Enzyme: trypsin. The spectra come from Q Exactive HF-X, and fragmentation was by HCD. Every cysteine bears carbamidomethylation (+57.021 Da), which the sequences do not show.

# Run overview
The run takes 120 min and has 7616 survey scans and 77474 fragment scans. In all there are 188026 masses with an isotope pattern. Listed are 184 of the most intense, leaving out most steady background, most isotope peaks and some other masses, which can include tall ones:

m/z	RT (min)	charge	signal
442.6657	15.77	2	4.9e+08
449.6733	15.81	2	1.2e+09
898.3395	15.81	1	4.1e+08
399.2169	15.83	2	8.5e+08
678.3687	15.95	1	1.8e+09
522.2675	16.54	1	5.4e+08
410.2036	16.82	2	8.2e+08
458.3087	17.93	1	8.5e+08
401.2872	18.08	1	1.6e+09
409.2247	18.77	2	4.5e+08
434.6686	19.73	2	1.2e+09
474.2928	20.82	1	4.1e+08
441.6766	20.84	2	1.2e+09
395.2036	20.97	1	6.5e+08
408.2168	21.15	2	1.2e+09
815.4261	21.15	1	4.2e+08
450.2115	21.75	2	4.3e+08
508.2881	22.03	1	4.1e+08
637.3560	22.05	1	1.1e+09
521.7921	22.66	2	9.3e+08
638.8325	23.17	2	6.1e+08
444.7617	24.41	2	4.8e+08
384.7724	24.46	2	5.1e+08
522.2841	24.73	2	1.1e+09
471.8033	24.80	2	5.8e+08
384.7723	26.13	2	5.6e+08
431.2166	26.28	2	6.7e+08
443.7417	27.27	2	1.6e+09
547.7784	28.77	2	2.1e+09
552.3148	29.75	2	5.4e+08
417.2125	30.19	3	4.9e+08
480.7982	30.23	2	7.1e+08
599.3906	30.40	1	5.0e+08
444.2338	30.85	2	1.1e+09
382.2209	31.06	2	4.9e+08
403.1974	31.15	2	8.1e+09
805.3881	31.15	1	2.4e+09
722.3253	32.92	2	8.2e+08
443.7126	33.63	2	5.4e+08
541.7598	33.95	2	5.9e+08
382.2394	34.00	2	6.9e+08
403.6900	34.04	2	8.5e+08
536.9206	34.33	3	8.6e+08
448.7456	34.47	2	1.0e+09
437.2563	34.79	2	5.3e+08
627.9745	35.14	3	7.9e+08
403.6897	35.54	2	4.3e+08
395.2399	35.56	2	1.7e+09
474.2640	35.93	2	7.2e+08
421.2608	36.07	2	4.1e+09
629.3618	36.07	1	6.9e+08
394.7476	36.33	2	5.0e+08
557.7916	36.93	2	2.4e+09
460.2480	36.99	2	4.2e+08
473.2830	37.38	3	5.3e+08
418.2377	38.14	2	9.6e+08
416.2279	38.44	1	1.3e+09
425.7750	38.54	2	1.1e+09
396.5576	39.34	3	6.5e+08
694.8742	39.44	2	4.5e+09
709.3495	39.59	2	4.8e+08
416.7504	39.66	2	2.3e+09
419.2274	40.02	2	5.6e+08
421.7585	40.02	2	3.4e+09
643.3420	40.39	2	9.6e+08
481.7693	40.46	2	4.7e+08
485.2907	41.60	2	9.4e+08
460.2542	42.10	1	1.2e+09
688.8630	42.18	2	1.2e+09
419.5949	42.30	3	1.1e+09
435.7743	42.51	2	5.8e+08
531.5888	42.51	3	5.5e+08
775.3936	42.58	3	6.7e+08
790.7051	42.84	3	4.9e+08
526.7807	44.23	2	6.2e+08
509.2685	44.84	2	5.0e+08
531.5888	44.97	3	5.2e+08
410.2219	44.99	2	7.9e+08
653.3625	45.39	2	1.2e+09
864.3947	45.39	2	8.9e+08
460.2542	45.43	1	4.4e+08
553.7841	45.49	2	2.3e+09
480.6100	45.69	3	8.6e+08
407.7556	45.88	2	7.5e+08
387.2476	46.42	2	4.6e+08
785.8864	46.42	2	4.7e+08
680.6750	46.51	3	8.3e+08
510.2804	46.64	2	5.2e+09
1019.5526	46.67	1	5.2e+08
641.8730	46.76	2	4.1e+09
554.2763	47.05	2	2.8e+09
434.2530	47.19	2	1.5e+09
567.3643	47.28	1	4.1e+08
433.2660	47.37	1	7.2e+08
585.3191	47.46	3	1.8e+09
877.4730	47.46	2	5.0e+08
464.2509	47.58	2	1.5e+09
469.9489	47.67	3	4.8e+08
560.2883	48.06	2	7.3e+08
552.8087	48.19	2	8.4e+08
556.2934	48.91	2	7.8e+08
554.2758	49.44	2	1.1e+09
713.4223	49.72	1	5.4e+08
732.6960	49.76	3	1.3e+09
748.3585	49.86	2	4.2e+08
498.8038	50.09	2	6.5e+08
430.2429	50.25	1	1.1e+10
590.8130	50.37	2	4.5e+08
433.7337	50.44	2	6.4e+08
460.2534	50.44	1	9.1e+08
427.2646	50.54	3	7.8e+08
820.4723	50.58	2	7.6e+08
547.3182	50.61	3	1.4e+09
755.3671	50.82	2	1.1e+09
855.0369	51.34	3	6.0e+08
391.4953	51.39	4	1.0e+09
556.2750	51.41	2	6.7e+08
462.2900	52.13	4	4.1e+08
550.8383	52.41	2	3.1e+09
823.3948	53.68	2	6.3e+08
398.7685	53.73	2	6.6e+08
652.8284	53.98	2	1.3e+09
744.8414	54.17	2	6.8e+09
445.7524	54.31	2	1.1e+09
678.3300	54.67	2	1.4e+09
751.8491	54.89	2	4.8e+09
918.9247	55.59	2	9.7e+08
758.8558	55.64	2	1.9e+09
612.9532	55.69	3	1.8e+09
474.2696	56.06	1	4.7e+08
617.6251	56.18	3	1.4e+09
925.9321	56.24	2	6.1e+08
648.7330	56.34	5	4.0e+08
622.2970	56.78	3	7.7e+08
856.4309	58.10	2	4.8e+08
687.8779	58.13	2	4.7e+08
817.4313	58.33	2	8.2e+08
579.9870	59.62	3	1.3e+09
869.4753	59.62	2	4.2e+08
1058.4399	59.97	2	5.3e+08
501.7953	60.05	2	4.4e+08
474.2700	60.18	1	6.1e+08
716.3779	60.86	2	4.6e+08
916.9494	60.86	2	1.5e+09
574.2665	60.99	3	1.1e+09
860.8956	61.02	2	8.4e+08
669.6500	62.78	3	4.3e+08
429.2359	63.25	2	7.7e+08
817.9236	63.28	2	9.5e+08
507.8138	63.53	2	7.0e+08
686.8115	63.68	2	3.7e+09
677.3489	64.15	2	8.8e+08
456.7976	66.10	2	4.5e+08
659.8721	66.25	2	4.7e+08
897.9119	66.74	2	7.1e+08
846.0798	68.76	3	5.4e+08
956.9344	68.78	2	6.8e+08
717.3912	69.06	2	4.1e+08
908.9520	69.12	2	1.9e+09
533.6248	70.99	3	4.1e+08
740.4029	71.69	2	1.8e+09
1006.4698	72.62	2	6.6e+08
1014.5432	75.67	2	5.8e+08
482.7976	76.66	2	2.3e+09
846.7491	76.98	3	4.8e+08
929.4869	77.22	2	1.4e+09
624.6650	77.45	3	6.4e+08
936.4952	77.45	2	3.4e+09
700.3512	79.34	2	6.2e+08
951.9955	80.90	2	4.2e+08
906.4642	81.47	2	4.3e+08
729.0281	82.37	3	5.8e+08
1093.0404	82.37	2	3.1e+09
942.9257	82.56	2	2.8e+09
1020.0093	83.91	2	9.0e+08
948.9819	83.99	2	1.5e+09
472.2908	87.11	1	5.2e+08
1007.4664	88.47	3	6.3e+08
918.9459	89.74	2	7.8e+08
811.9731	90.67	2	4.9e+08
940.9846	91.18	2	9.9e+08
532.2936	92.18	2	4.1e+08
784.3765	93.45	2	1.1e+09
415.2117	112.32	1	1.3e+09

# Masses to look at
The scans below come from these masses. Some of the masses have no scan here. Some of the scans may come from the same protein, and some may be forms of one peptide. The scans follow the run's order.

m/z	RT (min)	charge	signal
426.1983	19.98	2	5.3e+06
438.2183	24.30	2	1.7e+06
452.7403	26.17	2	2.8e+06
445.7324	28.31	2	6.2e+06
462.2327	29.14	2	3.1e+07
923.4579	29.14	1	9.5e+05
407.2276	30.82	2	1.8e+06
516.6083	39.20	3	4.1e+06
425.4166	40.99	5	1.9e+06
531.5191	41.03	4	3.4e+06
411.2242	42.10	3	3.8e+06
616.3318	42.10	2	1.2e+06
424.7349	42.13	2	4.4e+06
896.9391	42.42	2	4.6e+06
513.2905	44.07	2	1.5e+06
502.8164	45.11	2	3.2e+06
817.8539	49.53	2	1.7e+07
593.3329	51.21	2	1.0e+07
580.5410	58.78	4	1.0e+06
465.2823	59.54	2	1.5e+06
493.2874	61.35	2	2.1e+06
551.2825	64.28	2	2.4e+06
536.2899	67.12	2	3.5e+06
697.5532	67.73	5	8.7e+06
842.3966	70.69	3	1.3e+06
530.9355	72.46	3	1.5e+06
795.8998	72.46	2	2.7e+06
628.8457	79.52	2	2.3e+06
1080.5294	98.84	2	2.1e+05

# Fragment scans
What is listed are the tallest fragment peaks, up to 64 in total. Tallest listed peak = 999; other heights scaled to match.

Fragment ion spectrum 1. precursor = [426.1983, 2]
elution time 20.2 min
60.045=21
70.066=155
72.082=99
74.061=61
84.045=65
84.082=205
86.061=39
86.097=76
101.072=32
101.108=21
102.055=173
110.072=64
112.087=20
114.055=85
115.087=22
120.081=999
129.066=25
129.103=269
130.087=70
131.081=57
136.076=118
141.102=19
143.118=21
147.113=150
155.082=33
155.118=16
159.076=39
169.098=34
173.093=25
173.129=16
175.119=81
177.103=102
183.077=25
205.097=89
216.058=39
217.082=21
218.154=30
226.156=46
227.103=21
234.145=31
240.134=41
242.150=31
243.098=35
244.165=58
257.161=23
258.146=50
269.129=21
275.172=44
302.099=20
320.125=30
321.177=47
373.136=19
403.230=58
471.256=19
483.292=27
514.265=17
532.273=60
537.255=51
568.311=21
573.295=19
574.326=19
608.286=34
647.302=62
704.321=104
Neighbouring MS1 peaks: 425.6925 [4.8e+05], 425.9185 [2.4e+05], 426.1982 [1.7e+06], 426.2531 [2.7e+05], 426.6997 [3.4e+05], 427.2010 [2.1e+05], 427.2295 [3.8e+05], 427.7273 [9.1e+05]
Sequences that fit: no peptide assigned

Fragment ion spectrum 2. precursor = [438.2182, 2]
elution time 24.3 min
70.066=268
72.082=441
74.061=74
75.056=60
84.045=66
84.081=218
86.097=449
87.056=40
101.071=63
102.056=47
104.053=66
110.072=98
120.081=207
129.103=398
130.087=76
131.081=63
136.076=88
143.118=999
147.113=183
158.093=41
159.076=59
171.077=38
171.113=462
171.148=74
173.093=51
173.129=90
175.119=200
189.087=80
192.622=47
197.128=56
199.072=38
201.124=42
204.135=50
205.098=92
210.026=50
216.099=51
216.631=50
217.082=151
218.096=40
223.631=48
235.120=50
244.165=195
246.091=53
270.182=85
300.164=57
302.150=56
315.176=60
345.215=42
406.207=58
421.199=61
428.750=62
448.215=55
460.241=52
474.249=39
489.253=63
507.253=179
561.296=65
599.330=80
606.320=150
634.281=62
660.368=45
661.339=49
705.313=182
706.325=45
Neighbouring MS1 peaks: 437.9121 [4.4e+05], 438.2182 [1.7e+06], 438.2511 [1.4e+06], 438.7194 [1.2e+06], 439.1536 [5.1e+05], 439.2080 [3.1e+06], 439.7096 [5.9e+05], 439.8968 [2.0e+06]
Sequences that fit: none found

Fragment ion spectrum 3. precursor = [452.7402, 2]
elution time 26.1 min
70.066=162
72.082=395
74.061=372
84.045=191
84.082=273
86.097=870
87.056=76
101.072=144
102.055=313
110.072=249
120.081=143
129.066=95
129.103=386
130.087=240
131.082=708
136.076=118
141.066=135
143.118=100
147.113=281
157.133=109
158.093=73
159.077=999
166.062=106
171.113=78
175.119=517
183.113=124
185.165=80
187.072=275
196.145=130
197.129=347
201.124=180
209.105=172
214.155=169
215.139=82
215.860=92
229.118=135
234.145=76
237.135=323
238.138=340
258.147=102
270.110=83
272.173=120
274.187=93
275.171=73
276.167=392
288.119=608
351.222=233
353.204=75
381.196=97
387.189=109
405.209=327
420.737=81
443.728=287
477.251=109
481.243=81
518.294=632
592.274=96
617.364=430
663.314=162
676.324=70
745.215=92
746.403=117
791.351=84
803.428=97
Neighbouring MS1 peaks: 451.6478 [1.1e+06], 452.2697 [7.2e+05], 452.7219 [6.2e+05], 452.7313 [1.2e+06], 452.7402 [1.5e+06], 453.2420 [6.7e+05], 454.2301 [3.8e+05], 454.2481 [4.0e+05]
Sequences that fit:
1. TGEVIETR (confident, 99%)
Fragment assignments:
72.082 V immonium
74.061 a1
84.045 E-H2O immonium
86.097 L/I immonium
102.055 E immonium
131.082 a2
141.066 b2-H2O
158.093 y1-NH3
159.077 b2
175.119 y1
187.072 GE internal
201.124 EV-CO internal
229.118 EV internal
270.110 b3-H2O
276.167 y2
288.119 b3
387.189 b4
405.209 y3
518.294 y4
617.364 y5
746.403 y6
803.428 y7

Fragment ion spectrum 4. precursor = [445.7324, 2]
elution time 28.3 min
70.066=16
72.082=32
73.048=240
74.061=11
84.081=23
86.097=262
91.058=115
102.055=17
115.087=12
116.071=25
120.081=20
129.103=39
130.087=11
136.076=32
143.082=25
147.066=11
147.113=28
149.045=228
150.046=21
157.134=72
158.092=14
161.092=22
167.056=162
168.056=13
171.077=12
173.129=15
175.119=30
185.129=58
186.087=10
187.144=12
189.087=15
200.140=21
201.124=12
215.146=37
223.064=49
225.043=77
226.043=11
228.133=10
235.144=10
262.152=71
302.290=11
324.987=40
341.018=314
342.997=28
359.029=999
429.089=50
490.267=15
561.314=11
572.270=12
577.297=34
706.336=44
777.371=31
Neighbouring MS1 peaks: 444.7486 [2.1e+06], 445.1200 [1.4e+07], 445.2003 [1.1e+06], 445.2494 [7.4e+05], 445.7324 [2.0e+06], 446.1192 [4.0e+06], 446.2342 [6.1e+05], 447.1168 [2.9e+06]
Sequences that fit:
1. IAESLDSR (confident, 99%)
Fragment assignments:
86.097 L/I immonium
102.055 E immonium
157.134 a2
158.092 y1-NH3
175.119 y1
185.129 b2
262.152 y2
490.267 y4
577.297 y5
706.336 y6
777.371 y7

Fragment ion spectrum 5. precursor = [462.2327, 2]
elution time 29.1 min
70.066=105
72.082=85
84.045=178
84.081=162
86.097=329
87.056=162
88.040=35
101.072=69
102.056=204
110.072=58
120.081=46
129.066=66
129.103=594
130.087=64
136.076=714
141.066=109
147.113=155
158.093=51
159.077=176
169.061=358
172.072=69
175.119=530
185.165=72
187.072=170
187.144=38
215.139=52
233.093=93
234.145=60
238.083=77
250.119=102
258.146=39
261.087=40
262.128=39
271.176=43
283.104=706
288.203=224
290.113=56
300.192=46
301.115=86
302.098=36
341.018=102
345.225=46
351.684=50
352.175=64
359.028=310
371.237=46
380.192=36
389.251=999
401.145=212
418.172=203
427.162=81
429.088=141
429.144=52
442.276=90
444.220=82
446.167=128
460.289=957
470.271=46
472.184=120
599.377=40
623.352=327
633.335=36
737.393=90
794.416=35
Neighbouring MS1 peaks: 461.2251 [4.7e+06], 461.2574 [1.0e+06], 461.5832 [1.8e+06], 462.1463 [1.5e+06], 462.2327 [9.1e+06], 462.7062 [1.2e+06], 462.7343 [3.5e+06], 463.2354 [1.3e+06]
Sequences that fit:
1. EGNYATLR (confident, 99%)
Fragment assignments:
84.045 E-H2O immonium
86.097 L/I immonium
87.056 N immonium
102.056 a1
136.076 Y immonium
158.093 y1-NH3
159.077 a2
169.061 b2-H2O
172.072 GN internal
175.119 y1
187.072 b2
187.144 TL-CO internal
215.139 TL internal
271.176 y2-NH3
283.104 b3-H2O
288.203 y2
301.115 b3
371.237 y3-H2O
389.251 y3
442.276 y4-H2O
446.167 b4-H2O
460.289 y4
623.352 y5
737.393 y6
794.416 y7

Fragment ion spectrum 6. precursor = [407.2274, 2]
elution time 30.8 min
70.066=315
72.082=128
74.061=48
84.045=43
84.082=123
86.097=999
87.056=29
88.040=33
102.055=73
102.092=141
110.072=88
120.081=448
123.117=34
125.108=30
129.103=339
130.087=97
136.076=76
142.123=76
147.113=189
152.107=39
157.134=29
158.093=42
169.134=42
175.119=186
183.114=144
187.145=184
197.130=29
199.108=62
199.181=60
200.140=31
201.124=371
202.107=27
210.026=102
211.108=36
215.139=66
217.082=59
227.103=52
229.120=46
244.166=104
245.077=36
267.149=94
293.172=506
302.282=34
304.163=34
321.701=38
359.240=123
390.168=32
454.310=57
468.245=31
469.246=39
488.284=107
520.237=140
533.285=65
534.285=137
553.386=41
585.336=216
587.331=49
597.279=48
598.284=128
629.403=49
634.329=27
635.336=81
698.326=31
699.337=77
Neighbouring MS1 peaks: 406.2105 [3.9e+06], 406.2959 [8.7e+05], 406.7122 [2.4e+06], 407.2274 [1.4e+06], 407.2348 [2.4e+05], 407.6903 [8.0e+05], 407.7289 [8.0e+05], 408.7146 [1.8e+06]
Sequences that fit:
1. EVPEAIR (possible, 50%)
Fragment assignments:
70.066 P immonium
72.082 V immonium
84.045 E-H2O immonium
86.097 L/I immonium
102.055 a1
158.093 y1-NH3
169.134 VP-CO internal
175.119 y1
197.130 VP internal
199.108 PE-CO internal
201.124 a2
211.108 b2-H2O
227.103 PE internal
229.120 b2
293.172 y5(2+)
359.240 y3
488.284 y4
585.336 y5

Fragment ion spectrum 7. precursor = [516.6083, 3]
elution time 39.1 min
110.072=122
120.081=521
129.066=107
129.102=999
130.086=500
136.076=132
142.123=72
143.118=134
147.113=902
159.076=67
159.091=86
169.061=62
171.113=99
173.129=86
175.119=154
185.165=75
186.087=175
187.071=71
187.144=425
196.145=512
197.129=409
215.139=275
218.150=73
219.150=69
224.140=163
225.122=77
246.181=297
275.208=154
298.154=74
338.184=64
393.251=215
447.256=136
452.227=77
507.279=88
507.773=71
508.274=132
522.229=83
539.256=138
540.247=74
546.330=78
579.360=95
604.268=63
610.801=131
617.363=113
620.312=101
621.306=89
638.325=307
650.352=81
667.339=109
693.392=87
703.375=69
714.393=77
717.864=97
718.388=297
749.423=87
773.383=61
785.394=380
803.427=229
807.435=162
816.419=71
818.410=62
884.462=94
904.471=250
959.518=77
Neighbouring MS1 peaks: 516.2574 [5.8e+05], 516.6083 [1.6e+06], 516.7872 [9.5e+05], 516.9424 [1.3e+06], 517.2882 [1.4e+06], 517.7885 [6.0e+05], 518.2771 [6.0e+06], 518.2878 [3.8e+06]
Sequences that fit:
1. ITLNM[+15.9949]GVGEAVGDKK (confident, 99%)
Fragment assignments:
129.102 y1-H2O
130.086 y1-NH3
147.113 y1
187.144 a2
197.129 b2-H2O
215.139 b2
275.208 y2
447.256 y4
546.330 y5
610.801 y12(2+)
617.363 y6
667.339 y13(2+)
717.864 y14(2+)
785.394 b8-NH3
803.427 y8
959.518 y10

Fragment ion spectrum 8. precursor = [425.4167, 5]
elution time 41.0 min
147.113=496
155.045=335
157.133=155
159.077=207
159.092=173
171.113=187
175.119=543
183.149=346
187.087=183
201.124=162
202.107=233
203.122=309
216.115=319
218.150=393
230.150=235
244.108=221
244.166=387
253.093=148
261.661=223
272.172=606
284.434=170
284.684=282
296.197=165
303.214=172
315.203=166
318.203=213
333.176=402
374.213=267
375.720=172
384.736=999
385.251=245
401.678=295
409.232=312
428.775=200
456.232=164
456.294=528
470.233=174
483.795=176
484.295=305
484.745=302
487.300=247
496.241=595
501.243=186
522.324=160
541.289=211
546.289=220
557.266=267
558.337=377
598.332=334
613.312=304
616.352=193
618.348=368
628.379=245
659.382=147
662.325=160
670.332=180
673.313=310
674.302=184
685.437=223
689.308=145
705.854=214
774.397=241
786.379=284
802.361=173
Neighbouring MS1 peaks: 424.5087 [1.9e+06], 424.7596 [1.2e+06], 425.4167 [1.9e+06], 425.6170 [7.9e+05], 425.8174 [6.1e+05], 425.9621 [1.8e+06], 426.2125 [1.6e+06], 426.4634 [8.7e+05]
Sequences that fit:
1. GWSATPIANGSLGHDIHHPR (confident, 99%)
Fragment assignments:
159.092 W immonium
175.119 y1
216.115 a2
244.108 b2
272.172 y2
409.232 y3
456.232 y7(2+)
484.745 y8(2+)
541.289 y9(2+)
546.289 y4
613.312 y11(2+)
659.382 y5
670.332 y12(2+)
705.854 y13(2+)
774.397 y6

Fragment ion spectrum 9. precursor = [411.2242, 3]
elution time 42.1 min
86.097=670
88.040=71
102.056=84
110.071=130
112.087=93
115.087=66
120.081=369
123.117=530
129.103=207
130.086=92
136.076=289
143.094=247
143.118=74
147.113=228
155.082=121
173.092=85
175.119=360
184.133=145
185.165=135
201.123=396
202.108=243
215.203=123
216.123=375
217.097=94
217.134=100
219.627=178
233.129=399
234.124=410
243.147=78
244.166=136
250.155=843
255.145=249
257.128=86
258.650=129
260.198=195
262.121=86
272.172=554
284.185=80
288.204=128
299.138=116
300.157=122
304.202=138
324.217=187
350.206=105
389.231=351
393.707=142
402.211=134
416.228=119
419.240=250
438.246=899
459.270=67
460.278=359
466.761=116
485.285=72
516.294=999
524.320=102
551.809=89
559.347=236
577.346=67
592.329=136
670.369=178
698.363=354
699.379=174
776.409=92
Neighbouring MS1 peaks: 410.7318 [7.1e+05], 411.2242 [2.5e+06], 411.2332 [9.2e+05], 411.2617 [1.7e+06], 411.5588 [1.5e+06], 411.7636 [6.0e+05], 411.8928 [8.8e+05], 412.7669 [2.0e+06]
Sequences that fit:
1. EAVRPYPFPR (confident, 99%)
Fragment assignments:
102.056 a1
112.087 R-NH3 immonium
120.081 F immonium
136.076 Y immonium
173.092 a2
175.119 y1
219.627 b4-H2O(2+)
255.145 y2-NH3
258.650 y4(2+)
272.172 y2
300.157 b3
402.211 y3-NH3
419.240 y3
438.246 b4-H2O
466.761 y7(2+)
516.294 y4
551.809 y9(2+)
698.363 b6-H2O
776.409 y6

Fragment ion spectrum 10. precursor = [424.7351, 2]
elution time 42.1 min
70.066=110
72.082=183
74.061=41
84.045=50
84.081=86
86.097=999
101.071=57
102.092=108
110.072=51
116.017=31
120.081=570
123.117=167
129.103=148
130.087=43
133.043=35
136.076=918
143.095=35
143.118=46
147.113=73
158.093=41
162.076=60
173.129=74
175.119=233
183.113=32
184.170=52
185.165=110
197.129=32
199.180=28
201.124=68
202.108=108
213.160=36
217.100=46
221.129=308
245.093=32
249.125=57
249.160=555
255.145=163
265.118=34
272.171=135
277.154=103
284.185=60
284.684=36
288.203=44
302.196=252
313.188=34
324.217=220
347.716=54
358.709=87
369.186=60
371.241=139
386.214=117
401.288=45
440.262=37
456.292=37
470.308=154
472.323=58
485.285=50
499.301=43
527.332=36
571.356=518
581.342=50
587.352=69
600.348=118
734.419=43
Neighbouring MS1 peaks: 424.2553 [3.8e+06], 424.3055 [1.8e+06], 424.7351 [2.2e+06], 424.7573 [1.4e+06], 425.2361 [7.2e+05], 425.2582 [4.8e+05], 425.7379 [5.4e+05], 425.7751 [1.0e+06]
Sequences that fit:
1. FNDAIIR (likely, 75%)
2. NFAEVLR (unlikely, 15%)
The fragments do not clearly separate these candidates.
Fragment assignments, assuming the first:
86.097 L/I immonium
120.081 F immonium
158.093 y1-NH3
175.119 y1
245.093 b2-NH3
288.203 y2
401.288 y3
472.323 y4
587.352 y5
Likely also present: LYTVVPR, charge 2, m/z 424.26; its peaks: y2 272.171, b2 277.154, y3 371.241, y4 470.308, y5 571.356, y6 734.419

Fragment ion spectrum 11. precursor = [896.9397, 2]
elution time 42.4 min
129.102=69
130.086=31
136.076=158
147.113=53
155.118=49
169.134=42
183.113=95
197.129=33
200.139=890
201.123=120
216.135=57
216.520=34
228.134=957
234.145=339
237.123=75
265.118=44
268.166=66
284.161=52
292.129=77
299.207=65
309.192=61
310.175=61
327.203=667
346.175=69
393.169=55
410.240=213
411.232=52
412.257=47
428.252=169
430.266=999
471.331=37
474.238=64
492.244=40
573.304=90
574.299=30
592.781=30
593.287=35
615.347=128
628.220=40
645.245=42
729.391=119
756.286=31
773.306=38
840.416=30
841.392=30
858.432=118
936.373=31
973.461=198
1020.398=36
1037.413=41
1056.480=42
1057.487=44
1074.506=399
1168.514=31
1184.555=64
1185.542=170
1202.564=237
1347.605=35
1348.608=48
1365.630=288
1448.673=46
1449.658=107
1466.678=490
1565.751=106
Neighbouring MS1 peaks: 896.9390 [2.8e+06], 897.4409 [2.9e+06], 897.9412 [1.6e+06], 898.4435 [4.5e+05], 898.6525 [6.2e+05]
Sequences that fit:
1. NLVTYQTDENGQPVSK (confident, 99%)
Fragment assignments:
129.102 y1-H2O
130.086 y1-NH3
136.076 Y immonium
147.113 y1
169.134 PV-CO internal
183.113 VT-H2O internal
197.129 PV internal
200.139 a2
201.123 VT internal
216.135 y2-H2O
228.134 b2
234.145 y2
237.123 TY-CO internal
265.118 TY internal
284.161 PVS internal
292.129 YQ internal
299.207 a3
309.192 b3-H2O
310.175 b3-NH3
327.203 b3
410.240 b4-H2O
412.257 y4-H2O
428.252 b4
430.266 y4
492.244 VTYQ internal
573.304 b5-H2O
592.781 y11-H2O(2+)
593.287 y11-H2O(2+) isotope
615.347 y6
729.391 y7
840.416 y8-H2O
858.432 y8
973.461 y9
1057.487 y10-NH3
1074.506 y10
1184.555 y11-H2O
1185.542 y11-NH3
1202.564 y11
1348.608 y12-NH3
1365.630 y12
1448.673 y13-H2O
1449.658 y13-NH3
1466.678 y13
1565.751 y14

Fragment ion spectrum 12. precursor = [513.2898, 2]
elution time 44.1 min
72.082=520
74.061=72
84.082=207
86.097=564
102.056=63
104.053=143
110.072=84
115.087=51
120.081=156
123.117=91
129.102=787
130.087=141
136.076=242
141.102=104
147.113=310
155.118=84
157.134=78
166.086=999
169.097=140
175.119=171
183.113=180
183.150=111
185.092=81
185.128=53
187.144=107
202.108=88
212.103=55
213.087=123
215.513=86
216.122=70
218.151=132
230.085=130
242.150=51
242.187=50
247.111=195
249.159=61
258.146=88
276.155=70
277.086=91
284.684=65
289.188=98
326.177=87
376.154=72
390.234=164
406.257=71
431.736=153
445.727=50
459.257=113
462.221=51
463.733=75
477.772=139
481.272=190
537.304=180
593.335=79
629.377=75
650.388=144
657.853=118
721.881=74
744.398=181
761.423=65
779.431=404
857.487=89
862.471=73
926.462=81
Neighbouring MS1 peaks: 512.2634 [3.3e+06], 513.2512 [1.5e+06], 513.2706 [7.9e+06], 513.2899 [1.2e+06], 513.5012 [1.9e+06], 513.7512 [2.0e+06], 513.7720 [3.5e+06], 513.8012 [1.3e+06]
Sequences that fit:
1. APLDAQALAR (confident, 99%)
Fragment assignments:
86.097 L/I immonium
141.102 a2
169.097 b2
175.119 y1
477.772 y9(2+)
629.377 y6
744.398 y7
857.487 y8

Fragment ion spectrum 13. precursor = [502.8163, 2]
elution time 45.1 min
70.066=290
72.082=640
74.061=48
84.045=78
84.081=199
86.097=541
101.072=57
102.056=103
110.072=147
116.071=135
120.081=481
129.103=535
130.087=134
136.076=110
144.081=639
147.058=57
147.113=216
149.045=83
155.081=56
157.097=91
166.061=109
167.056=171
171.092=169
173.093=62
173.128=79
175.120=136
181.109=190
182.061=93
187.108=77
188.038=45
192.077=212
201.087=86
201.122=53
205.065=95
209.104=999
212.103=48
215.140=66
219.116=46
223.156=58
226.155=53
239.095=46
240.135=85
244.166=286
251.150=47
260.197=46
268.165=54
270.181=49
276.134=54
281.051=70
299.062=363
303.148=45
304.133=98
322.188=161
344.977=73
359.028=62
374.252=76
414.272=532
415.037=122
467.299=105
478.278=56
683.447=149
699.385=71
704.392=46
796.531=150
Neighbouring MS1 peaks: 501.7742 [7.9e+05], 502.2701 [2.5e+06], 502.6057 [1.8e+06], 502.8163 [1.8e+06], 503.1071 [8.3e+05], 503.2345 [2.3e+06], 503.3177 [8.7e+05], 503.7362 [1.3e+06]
Sequences that fit:
1. AHIGVIPGLK (confident, 99%)
Fragment assignments:
70.066 P immonium
72.082 V immonium
84.081 K-NH3 immonium
86.097 L/I immonium
110.072 H immonium
129.103 y1-H2O
130.087 y1-NH3
147.113 y1
155.081 PG internal
157.097 GV internal
181.109 a2
209.104 b2
223.156 HI-CO internal
251.150 HI internal
260.197 y2
268.165 IPG internal
270.181 IGV internal
322.188 b3
414.272 y4
467.299 y9(2+)
478.278 b5
683.447 y7
796.531 y8

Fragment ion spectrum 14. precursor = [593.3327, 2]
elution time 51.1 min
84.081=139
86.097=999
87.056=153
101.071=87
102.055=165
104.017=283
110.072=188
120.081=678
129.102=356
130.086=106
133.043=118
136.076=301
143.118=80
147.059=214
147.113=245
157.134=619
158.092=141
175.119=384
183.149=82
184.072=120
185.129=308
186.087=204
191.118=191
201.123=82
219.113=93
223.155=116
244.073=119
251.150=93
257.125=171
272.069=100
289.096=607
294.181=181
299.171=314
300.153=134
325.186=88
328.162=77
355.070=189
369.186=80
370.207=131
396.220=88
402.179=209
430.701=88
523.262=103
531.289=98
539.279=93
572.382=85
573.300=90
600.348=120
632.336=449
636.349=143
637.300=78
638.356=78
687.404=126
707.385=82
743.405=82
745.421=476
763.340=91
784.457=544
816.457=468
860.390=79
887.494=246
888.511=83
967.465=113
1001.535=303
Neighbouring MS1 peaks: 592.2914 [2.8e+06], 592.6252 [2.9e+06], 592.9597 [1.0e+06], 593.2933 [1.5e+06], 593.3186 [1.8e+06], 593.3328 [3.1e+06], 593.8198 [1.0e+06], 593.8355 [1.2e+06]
Sequences that fit:
1. ALNAALSQIER (confident, 99%)
Fragment assignments:
86.097 L/I immonium
87.056 N immonium
101.071 Q immonium
102.055 E immonium
157.134 a2
158.092 y1-NH3
175.119 y1
185.129 b2
257.125 NAA internal
299.171 b3
370.207 b4
632.336 y5
745.421 y6
816.457 y7
887.494 y8
1001.535 y9
Likely also present: HISAGGLATCGILM[+15.9949]SDR, charge 3, m/z 592.29; its peaks: b2 251.150, b6 523.262, b7 636.349, y5 637.300, b8 707.385

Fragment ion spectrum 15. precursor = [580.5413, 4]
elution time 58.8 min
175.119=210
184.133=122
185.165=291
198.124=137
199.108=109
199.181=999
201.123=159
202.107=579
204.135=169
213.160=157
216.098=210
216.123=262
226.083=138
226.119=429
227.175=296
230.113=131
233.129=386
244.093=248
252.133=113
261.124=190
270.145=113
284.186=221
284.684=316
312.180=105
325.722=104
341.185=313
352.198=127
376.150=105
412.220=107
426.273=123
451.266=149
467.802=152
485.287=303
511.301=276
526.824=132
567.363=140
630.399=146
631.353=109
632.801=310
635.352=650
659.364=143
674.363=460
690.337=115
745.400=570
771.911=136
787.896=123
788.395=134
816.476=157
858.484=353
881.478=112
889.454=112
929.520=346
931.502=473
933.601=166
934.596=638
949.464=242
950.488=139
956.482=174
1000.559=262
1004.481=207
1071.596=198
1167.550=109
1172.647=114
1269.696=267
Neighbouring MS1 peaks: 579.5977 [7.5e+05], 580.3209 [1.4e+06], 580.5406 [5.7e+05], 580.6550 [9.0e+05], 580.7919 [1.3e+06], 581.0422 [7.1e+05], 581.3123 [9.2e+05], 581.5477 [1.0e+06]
Sequences that fit:
1. ITHVINYDVPYDTEAYIHR (probable, 90%)
Fragment assignments:
175.119 y1
312.180 y2
352.198 b3
451.266 b4
632.801 y10(2+)
659.364 y5
889.454 y7
956.482 b8
1004.481 y8
1167.550 y9
Likely also present: IINEPTAAALAYGLHGK, charge 3, m/z 580.32; its peaks: y2 204.135, b2 227.175, y5 511.301, y6 674.363, y7 745.400, y8 858.484, b9 881.478, y9 929.520, y10 1000.559, y11 1071.596, y12 1172.647, y13 1269.696

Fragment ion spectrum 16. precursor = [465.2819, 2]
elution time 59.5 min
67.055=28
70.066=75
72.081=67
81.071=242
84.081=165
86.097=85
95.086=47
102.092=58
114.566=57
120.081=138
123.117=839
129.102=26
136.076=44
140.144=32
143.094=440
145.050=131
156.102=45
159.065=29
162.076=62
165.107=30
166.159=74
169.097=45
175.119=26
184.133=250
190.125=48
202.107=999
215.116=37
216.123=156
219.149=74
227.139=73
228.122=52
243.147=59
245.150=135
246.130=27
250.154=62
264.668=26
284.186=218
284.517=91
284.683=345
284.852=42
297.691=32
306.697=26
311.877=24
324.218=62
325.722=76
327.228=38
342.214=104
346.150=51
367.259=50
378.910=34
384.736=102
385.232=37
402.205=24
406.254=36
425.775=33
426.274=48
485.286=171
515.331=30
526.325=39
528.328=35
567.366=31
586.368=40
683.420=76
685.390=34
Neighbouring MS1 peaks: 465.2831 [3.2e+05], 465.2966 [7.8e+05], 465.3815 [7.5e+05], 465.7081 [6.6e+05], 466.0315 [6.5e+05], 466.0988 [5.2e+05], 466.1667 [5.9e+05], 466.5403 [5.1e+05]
Sequences that fit:
1. VFPAINIR (likely, 80%)
Fragment assignments:
70.066 P immonium
72.081 V immonium
86.097 L/I immonium
120.081 F immonium
175.119 y1
219.149 a2
342.214 y6(2+)
515.331 y4
586.368 y5
683.420 y6

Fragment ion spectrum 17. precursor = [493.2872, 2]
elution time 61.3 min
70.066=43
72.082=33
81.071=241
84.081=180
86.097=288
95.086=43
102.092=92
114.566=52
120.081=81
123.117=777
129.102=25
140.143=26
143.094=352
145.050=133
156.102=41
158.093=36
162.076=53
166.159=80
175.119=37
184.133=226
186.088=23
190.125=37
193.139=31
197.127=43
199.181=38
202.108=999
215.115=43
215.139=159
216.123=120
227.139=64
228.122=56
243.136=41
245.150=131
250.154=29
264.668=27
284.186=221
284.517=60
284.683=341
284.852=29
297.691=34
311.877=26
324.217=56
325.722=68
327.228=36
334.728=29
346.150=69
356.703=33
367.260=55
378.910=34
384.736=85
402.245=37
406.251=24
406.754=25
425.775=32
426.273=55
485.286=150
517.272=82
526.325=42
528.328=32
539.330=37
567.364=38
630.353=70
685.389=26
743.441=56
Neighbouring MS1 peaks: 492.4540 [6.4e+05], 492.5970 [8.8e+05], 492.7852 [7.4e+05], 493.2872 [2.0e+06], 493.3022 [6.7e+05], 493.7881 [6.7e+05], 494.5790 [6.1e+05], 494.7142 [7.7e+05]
Sequences that fit:
1. EILLDLNR (probable, 90%)
Fragment assignments:
86.097 L/I immonium
158.093 y1-NH3
175.119 y1
215.139 a2
243.136 b2
402.245 y3
517.272 y4
630.353 y5
743.441 y6

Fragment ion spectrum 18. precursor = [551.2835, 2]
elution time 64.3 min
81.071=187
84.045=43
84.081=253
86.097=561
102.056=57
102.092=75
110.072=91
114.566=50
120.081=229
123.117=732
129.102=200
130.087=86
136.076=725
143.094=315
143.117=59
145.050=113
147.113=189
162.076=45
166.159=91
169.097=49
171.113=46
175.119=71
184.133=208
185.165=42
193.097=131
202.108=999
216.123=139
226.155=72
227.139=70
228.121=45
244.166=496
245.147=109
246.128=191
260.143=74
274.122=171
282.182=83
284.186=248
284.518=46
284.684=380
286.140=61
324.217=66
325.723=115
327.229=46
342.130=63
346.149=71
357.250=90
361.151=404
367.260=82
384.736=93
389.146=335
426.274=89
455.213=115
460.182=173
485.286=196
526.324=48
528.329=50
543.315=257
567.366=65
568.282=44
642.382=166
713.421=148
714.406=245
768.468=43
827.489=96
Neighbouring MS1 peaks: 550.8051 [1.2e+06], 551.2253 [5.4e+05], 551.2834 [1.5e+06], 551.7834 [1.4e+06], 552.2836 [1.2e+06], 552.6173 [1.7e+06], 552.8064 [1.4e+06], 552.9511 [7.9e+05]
Sequences that fit:
1. SDWAPAVDIK (possible, 45%)
Fragment assignments:
84.081 K-NH3 immonium
86.097 L/I immonium
129.102 y1-H2O
130.087 y1-NH3
147.113 y1
361.151 a3
389.146 b3
460.182 b4
642.382 y6
713.421 y7

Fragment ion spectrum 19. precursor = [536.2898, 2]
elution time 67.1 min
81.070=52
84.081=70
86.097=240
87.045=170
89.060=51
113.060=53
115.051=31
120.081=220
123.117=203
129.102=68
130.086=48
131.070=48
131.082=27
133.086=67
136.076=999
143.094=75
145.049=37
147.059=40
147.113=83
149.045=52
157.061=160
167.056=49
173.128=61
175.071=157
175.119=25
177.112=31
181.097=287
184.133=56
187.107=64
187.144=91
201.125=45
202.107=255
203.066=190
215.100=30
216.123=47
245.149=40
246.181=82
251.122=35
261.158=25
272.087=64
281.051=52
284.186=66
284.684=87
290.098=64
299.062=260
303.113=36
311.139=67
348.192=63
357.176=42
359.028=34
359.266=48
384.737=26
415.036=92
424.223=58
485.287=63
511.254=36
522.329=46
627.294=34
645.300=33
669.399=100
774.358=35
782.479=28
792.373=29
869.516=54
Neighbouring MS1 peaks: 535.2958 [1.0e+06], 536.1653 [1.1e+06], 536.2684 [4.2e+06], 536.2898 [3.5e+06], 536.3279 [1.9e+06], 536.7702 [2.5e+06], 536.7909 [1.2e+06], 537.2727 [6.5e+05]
Sequences that fit:
1. SDSLFYIVK (confident, 99%)
Fragment assignments:
84.081 K-NH3 immonium
86.097 L/I immonium
120.081 F immonium
129.102 y1-H2O
130.086 y1-NH3
136.076 Y immonium
147.113 y1
173.128 SL-CO internal
175.071 a2
201.125 SL internal
203.066 b2
246.181 y2
261.158 LF internal
272.087 b3-H2O
290.098 b3
311.139 FY internal
348.192 SLF internal
359.266 y3
424.223 LFY internal
511.254 SLFY internal
522.329 y4
669.399 y5
782.479 y6
869.516 y7

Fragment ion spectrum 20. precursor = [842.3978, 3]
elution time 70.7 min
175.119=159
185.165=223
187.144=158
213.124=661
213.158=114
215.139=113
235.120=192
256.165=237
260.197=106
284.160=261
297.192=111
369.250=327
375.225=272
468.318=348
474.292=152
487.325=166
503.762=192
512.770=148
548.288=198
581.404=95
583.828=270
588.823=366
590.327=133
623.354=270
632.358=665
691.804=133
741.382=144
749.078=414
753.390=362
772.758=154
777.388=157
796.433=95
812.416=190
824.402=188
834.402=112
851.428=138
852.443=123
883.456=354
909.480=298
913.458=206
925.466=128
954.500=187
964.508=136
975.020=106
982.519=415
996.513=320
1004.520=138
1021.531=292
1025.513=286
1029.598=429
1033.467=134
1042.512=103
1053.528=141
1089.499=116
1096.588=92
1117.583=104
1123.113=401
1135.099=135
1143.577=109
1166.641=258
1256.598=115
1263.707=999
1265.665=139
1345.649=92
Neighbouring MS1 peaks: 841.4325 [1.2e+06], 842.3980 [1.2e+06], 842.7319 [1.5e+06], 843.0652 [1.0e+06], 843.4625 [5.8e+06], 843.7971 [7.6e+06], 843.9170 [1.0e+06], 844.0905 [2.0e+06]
Sequences that fit:
1. APTSQRNDYFSDFSGVYSQISR (probable, 90%)
Fragment assignments:
175.119 y1
590.327 y5
691.804 b12(2+)
753.390 y6
909.480 y8
996.513 y9
1033.467 b9
1143.577 y10
1345.649 y12

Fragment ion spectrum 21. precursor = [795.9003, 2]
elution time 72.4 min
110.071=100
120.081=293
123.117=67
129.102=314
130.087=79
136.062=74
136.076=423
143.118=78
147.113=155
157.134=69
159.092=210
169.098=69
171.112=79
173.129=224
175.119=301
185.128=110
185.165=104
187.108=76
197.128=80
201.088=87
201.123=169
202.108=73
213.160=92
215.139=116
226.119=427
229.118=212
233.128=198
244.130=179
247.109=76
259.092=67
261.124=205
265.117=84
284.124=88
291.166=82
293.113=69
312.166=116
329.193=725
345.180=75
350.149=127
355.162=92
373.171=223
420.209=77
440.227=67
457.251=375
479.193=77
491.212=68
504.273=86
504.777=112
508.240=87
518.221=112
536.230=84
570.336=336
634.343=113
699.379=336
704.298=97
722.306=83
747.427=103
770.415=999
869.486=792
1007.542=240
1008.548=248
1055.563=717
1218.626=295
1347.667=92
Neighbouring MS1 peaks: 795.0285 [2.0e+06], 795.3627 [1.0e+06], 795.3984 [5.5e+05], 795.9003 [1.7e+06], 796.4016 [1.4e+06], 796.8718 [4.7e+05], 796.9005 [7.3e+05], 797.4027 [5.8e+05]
Sequences that fit:
1. GSVEYWVAEIQPGR (confident, 99%)
Fragment assignments:
136.076 Y immonium
143.118 VA-CO internal
159.092 W immonium
169.098 SV-H2O internal
171.112 VA internal
175.119 y1
187.108 SV internal
201.088 AE internal
201.123 VE-CO internal
226.119 b3-H2O
229.118 VE internal
244.130 b3
265.117 EY-CO internal
293.113 EY internal
312.166 y3-NH3
329.193 y3
350.149 YW internal
355.162 b4-H2O
373.171 b4
440.227 y4-NH3
457.251 y4
479.193 EYW internal
508.240 a5
518.221 b5-H2O
536.230 b5
570.336 y5
699.379 y6
704.298 b6-H2O
770.415 y7
869.486 y8
1055.563 y9
1218.626 y10
1347.667 y11

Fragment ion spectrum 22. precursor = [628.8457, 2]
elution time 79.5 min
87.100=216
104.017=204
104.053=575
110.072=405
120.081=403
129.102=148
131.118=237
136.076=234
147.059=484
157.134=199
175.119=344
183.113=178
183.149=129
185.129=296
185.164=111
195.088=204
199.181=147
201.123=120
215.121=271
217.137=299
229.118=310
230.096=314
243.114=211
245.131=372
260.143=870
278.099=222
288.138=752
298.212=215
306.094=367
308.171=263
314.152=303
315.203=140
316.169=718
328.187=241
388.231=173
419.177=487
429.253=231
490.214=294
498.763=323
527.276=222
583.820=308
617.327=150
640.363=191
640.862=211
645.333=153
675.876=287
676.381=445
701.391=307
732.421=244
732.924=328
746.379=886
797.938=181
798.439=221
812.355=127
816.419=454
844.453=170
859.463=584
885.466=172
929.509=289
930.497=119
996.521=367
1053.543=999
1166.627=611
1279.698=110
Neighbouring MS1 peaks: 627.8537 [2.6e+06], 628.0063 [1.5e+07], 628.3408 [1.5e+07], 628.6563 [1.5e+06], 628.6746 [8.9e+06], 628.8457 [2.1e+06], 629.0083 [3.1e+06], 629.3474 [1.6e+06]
Sequences that fit:
1. LDVLDGLENIR (probable, 90%)
Fragment assignments:
175.119 y1
201.123 a2
229.118 b2
328.187 b3
701.391 y6
816.419 y7
929.509 y8

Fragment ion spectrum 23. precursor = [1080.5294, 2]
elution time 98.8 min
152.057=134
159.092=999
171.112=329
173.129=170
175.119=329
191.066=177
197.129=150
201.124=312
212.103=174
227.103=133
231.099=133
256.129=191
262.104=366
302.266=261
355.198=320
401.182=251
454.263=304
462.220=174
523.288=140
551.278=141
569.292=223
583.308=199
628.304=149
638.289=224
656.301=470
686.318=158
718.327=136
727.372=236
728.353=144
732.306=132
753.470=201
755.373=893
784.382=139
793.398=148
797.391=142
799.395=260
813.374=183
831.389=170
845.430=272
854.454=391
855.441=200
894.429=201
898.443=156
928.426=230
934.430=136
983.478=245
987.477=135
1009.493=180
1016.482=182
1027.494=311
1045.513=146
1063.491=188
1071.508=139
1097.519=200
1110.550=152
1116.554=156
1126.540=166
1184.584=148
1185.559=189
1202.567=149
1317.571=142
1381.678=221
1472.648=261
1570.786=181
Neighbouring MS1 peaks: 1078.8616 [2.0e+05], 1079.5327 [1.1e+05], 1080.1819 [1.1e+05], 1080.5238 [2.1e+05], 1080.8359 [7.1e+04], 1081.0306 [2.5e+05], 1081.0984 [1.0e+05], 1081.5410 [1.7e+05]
Sequences that fit:
1. VDWPSAVVEGGSSGSGLLTVAGD (probable, 90%)
Fragment assignments:
159.092 W immonium
191.066 y2
256.129 PSA internal
262.104 y3
355.198 PSAV internal
401.182 b3
454.263 PSAVV internal
462.220 y5
583.308 PSAVVE internal
628.304 a6
638.289 b6-H2O
656.301 b6
755.373 b7
854.454 b8
983.478 b9
1045.513 y12-H2O
1071.508 prec-H2O(2+)
1097.519 b11
1472.648 b16

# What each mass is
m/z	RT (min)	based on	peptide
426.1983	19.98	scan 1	unknown
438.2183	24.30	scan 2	unknown
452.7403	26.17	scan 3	TGEVIETR
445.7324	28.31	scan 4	IAESLDSR
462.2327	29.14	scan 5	EGNYATLR
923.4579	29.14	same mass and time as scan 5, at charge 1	EGNYATLR
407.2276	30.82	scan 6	EVPEAIR (only a guess)
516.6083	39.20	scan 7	ITLNM[+15.9949]GVGEAVGDKK
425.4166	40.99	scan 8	GWSATPIANGSLGHDIHHPR
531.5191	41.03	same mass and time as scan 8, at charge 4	GWSATPIANGSLGHDIHHPR
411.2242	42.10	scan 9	EAVRPYPFPR
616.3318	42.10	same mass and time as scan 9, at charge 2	EAVRPYPFPR
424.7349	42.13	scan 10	FNDAIIR (uncertain)
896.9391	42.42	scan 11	NLVTYQTDENGQPVSK
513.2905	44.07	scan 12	APLDAQALAR
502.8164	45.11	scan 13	AHIGVIPGLK
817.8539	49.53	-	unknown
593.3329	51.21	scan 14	ALNAALSQIER
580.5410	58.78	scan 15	ITHVINYDVPYDTEAYIHR
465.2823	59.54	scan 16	VFPAINIR (uncertain)
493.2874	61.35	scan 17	EILLDLNR
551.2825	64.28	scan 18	SDWAPAVDIK (only a guess)
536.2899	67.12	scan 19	SDSLFYIVK
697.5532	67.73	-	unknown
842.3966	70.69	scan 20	APTSQRNDYFSDFSGVYSQISR
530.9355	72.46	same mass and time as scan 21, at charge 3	GSVEYWVAEIQPGR
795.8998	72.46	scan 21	GSVEYWVAEIQPGR
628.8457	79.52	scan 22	LDVLDGLENIR
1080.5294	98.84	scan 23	VDWPSAVVEGGSSGSGLLTVAGD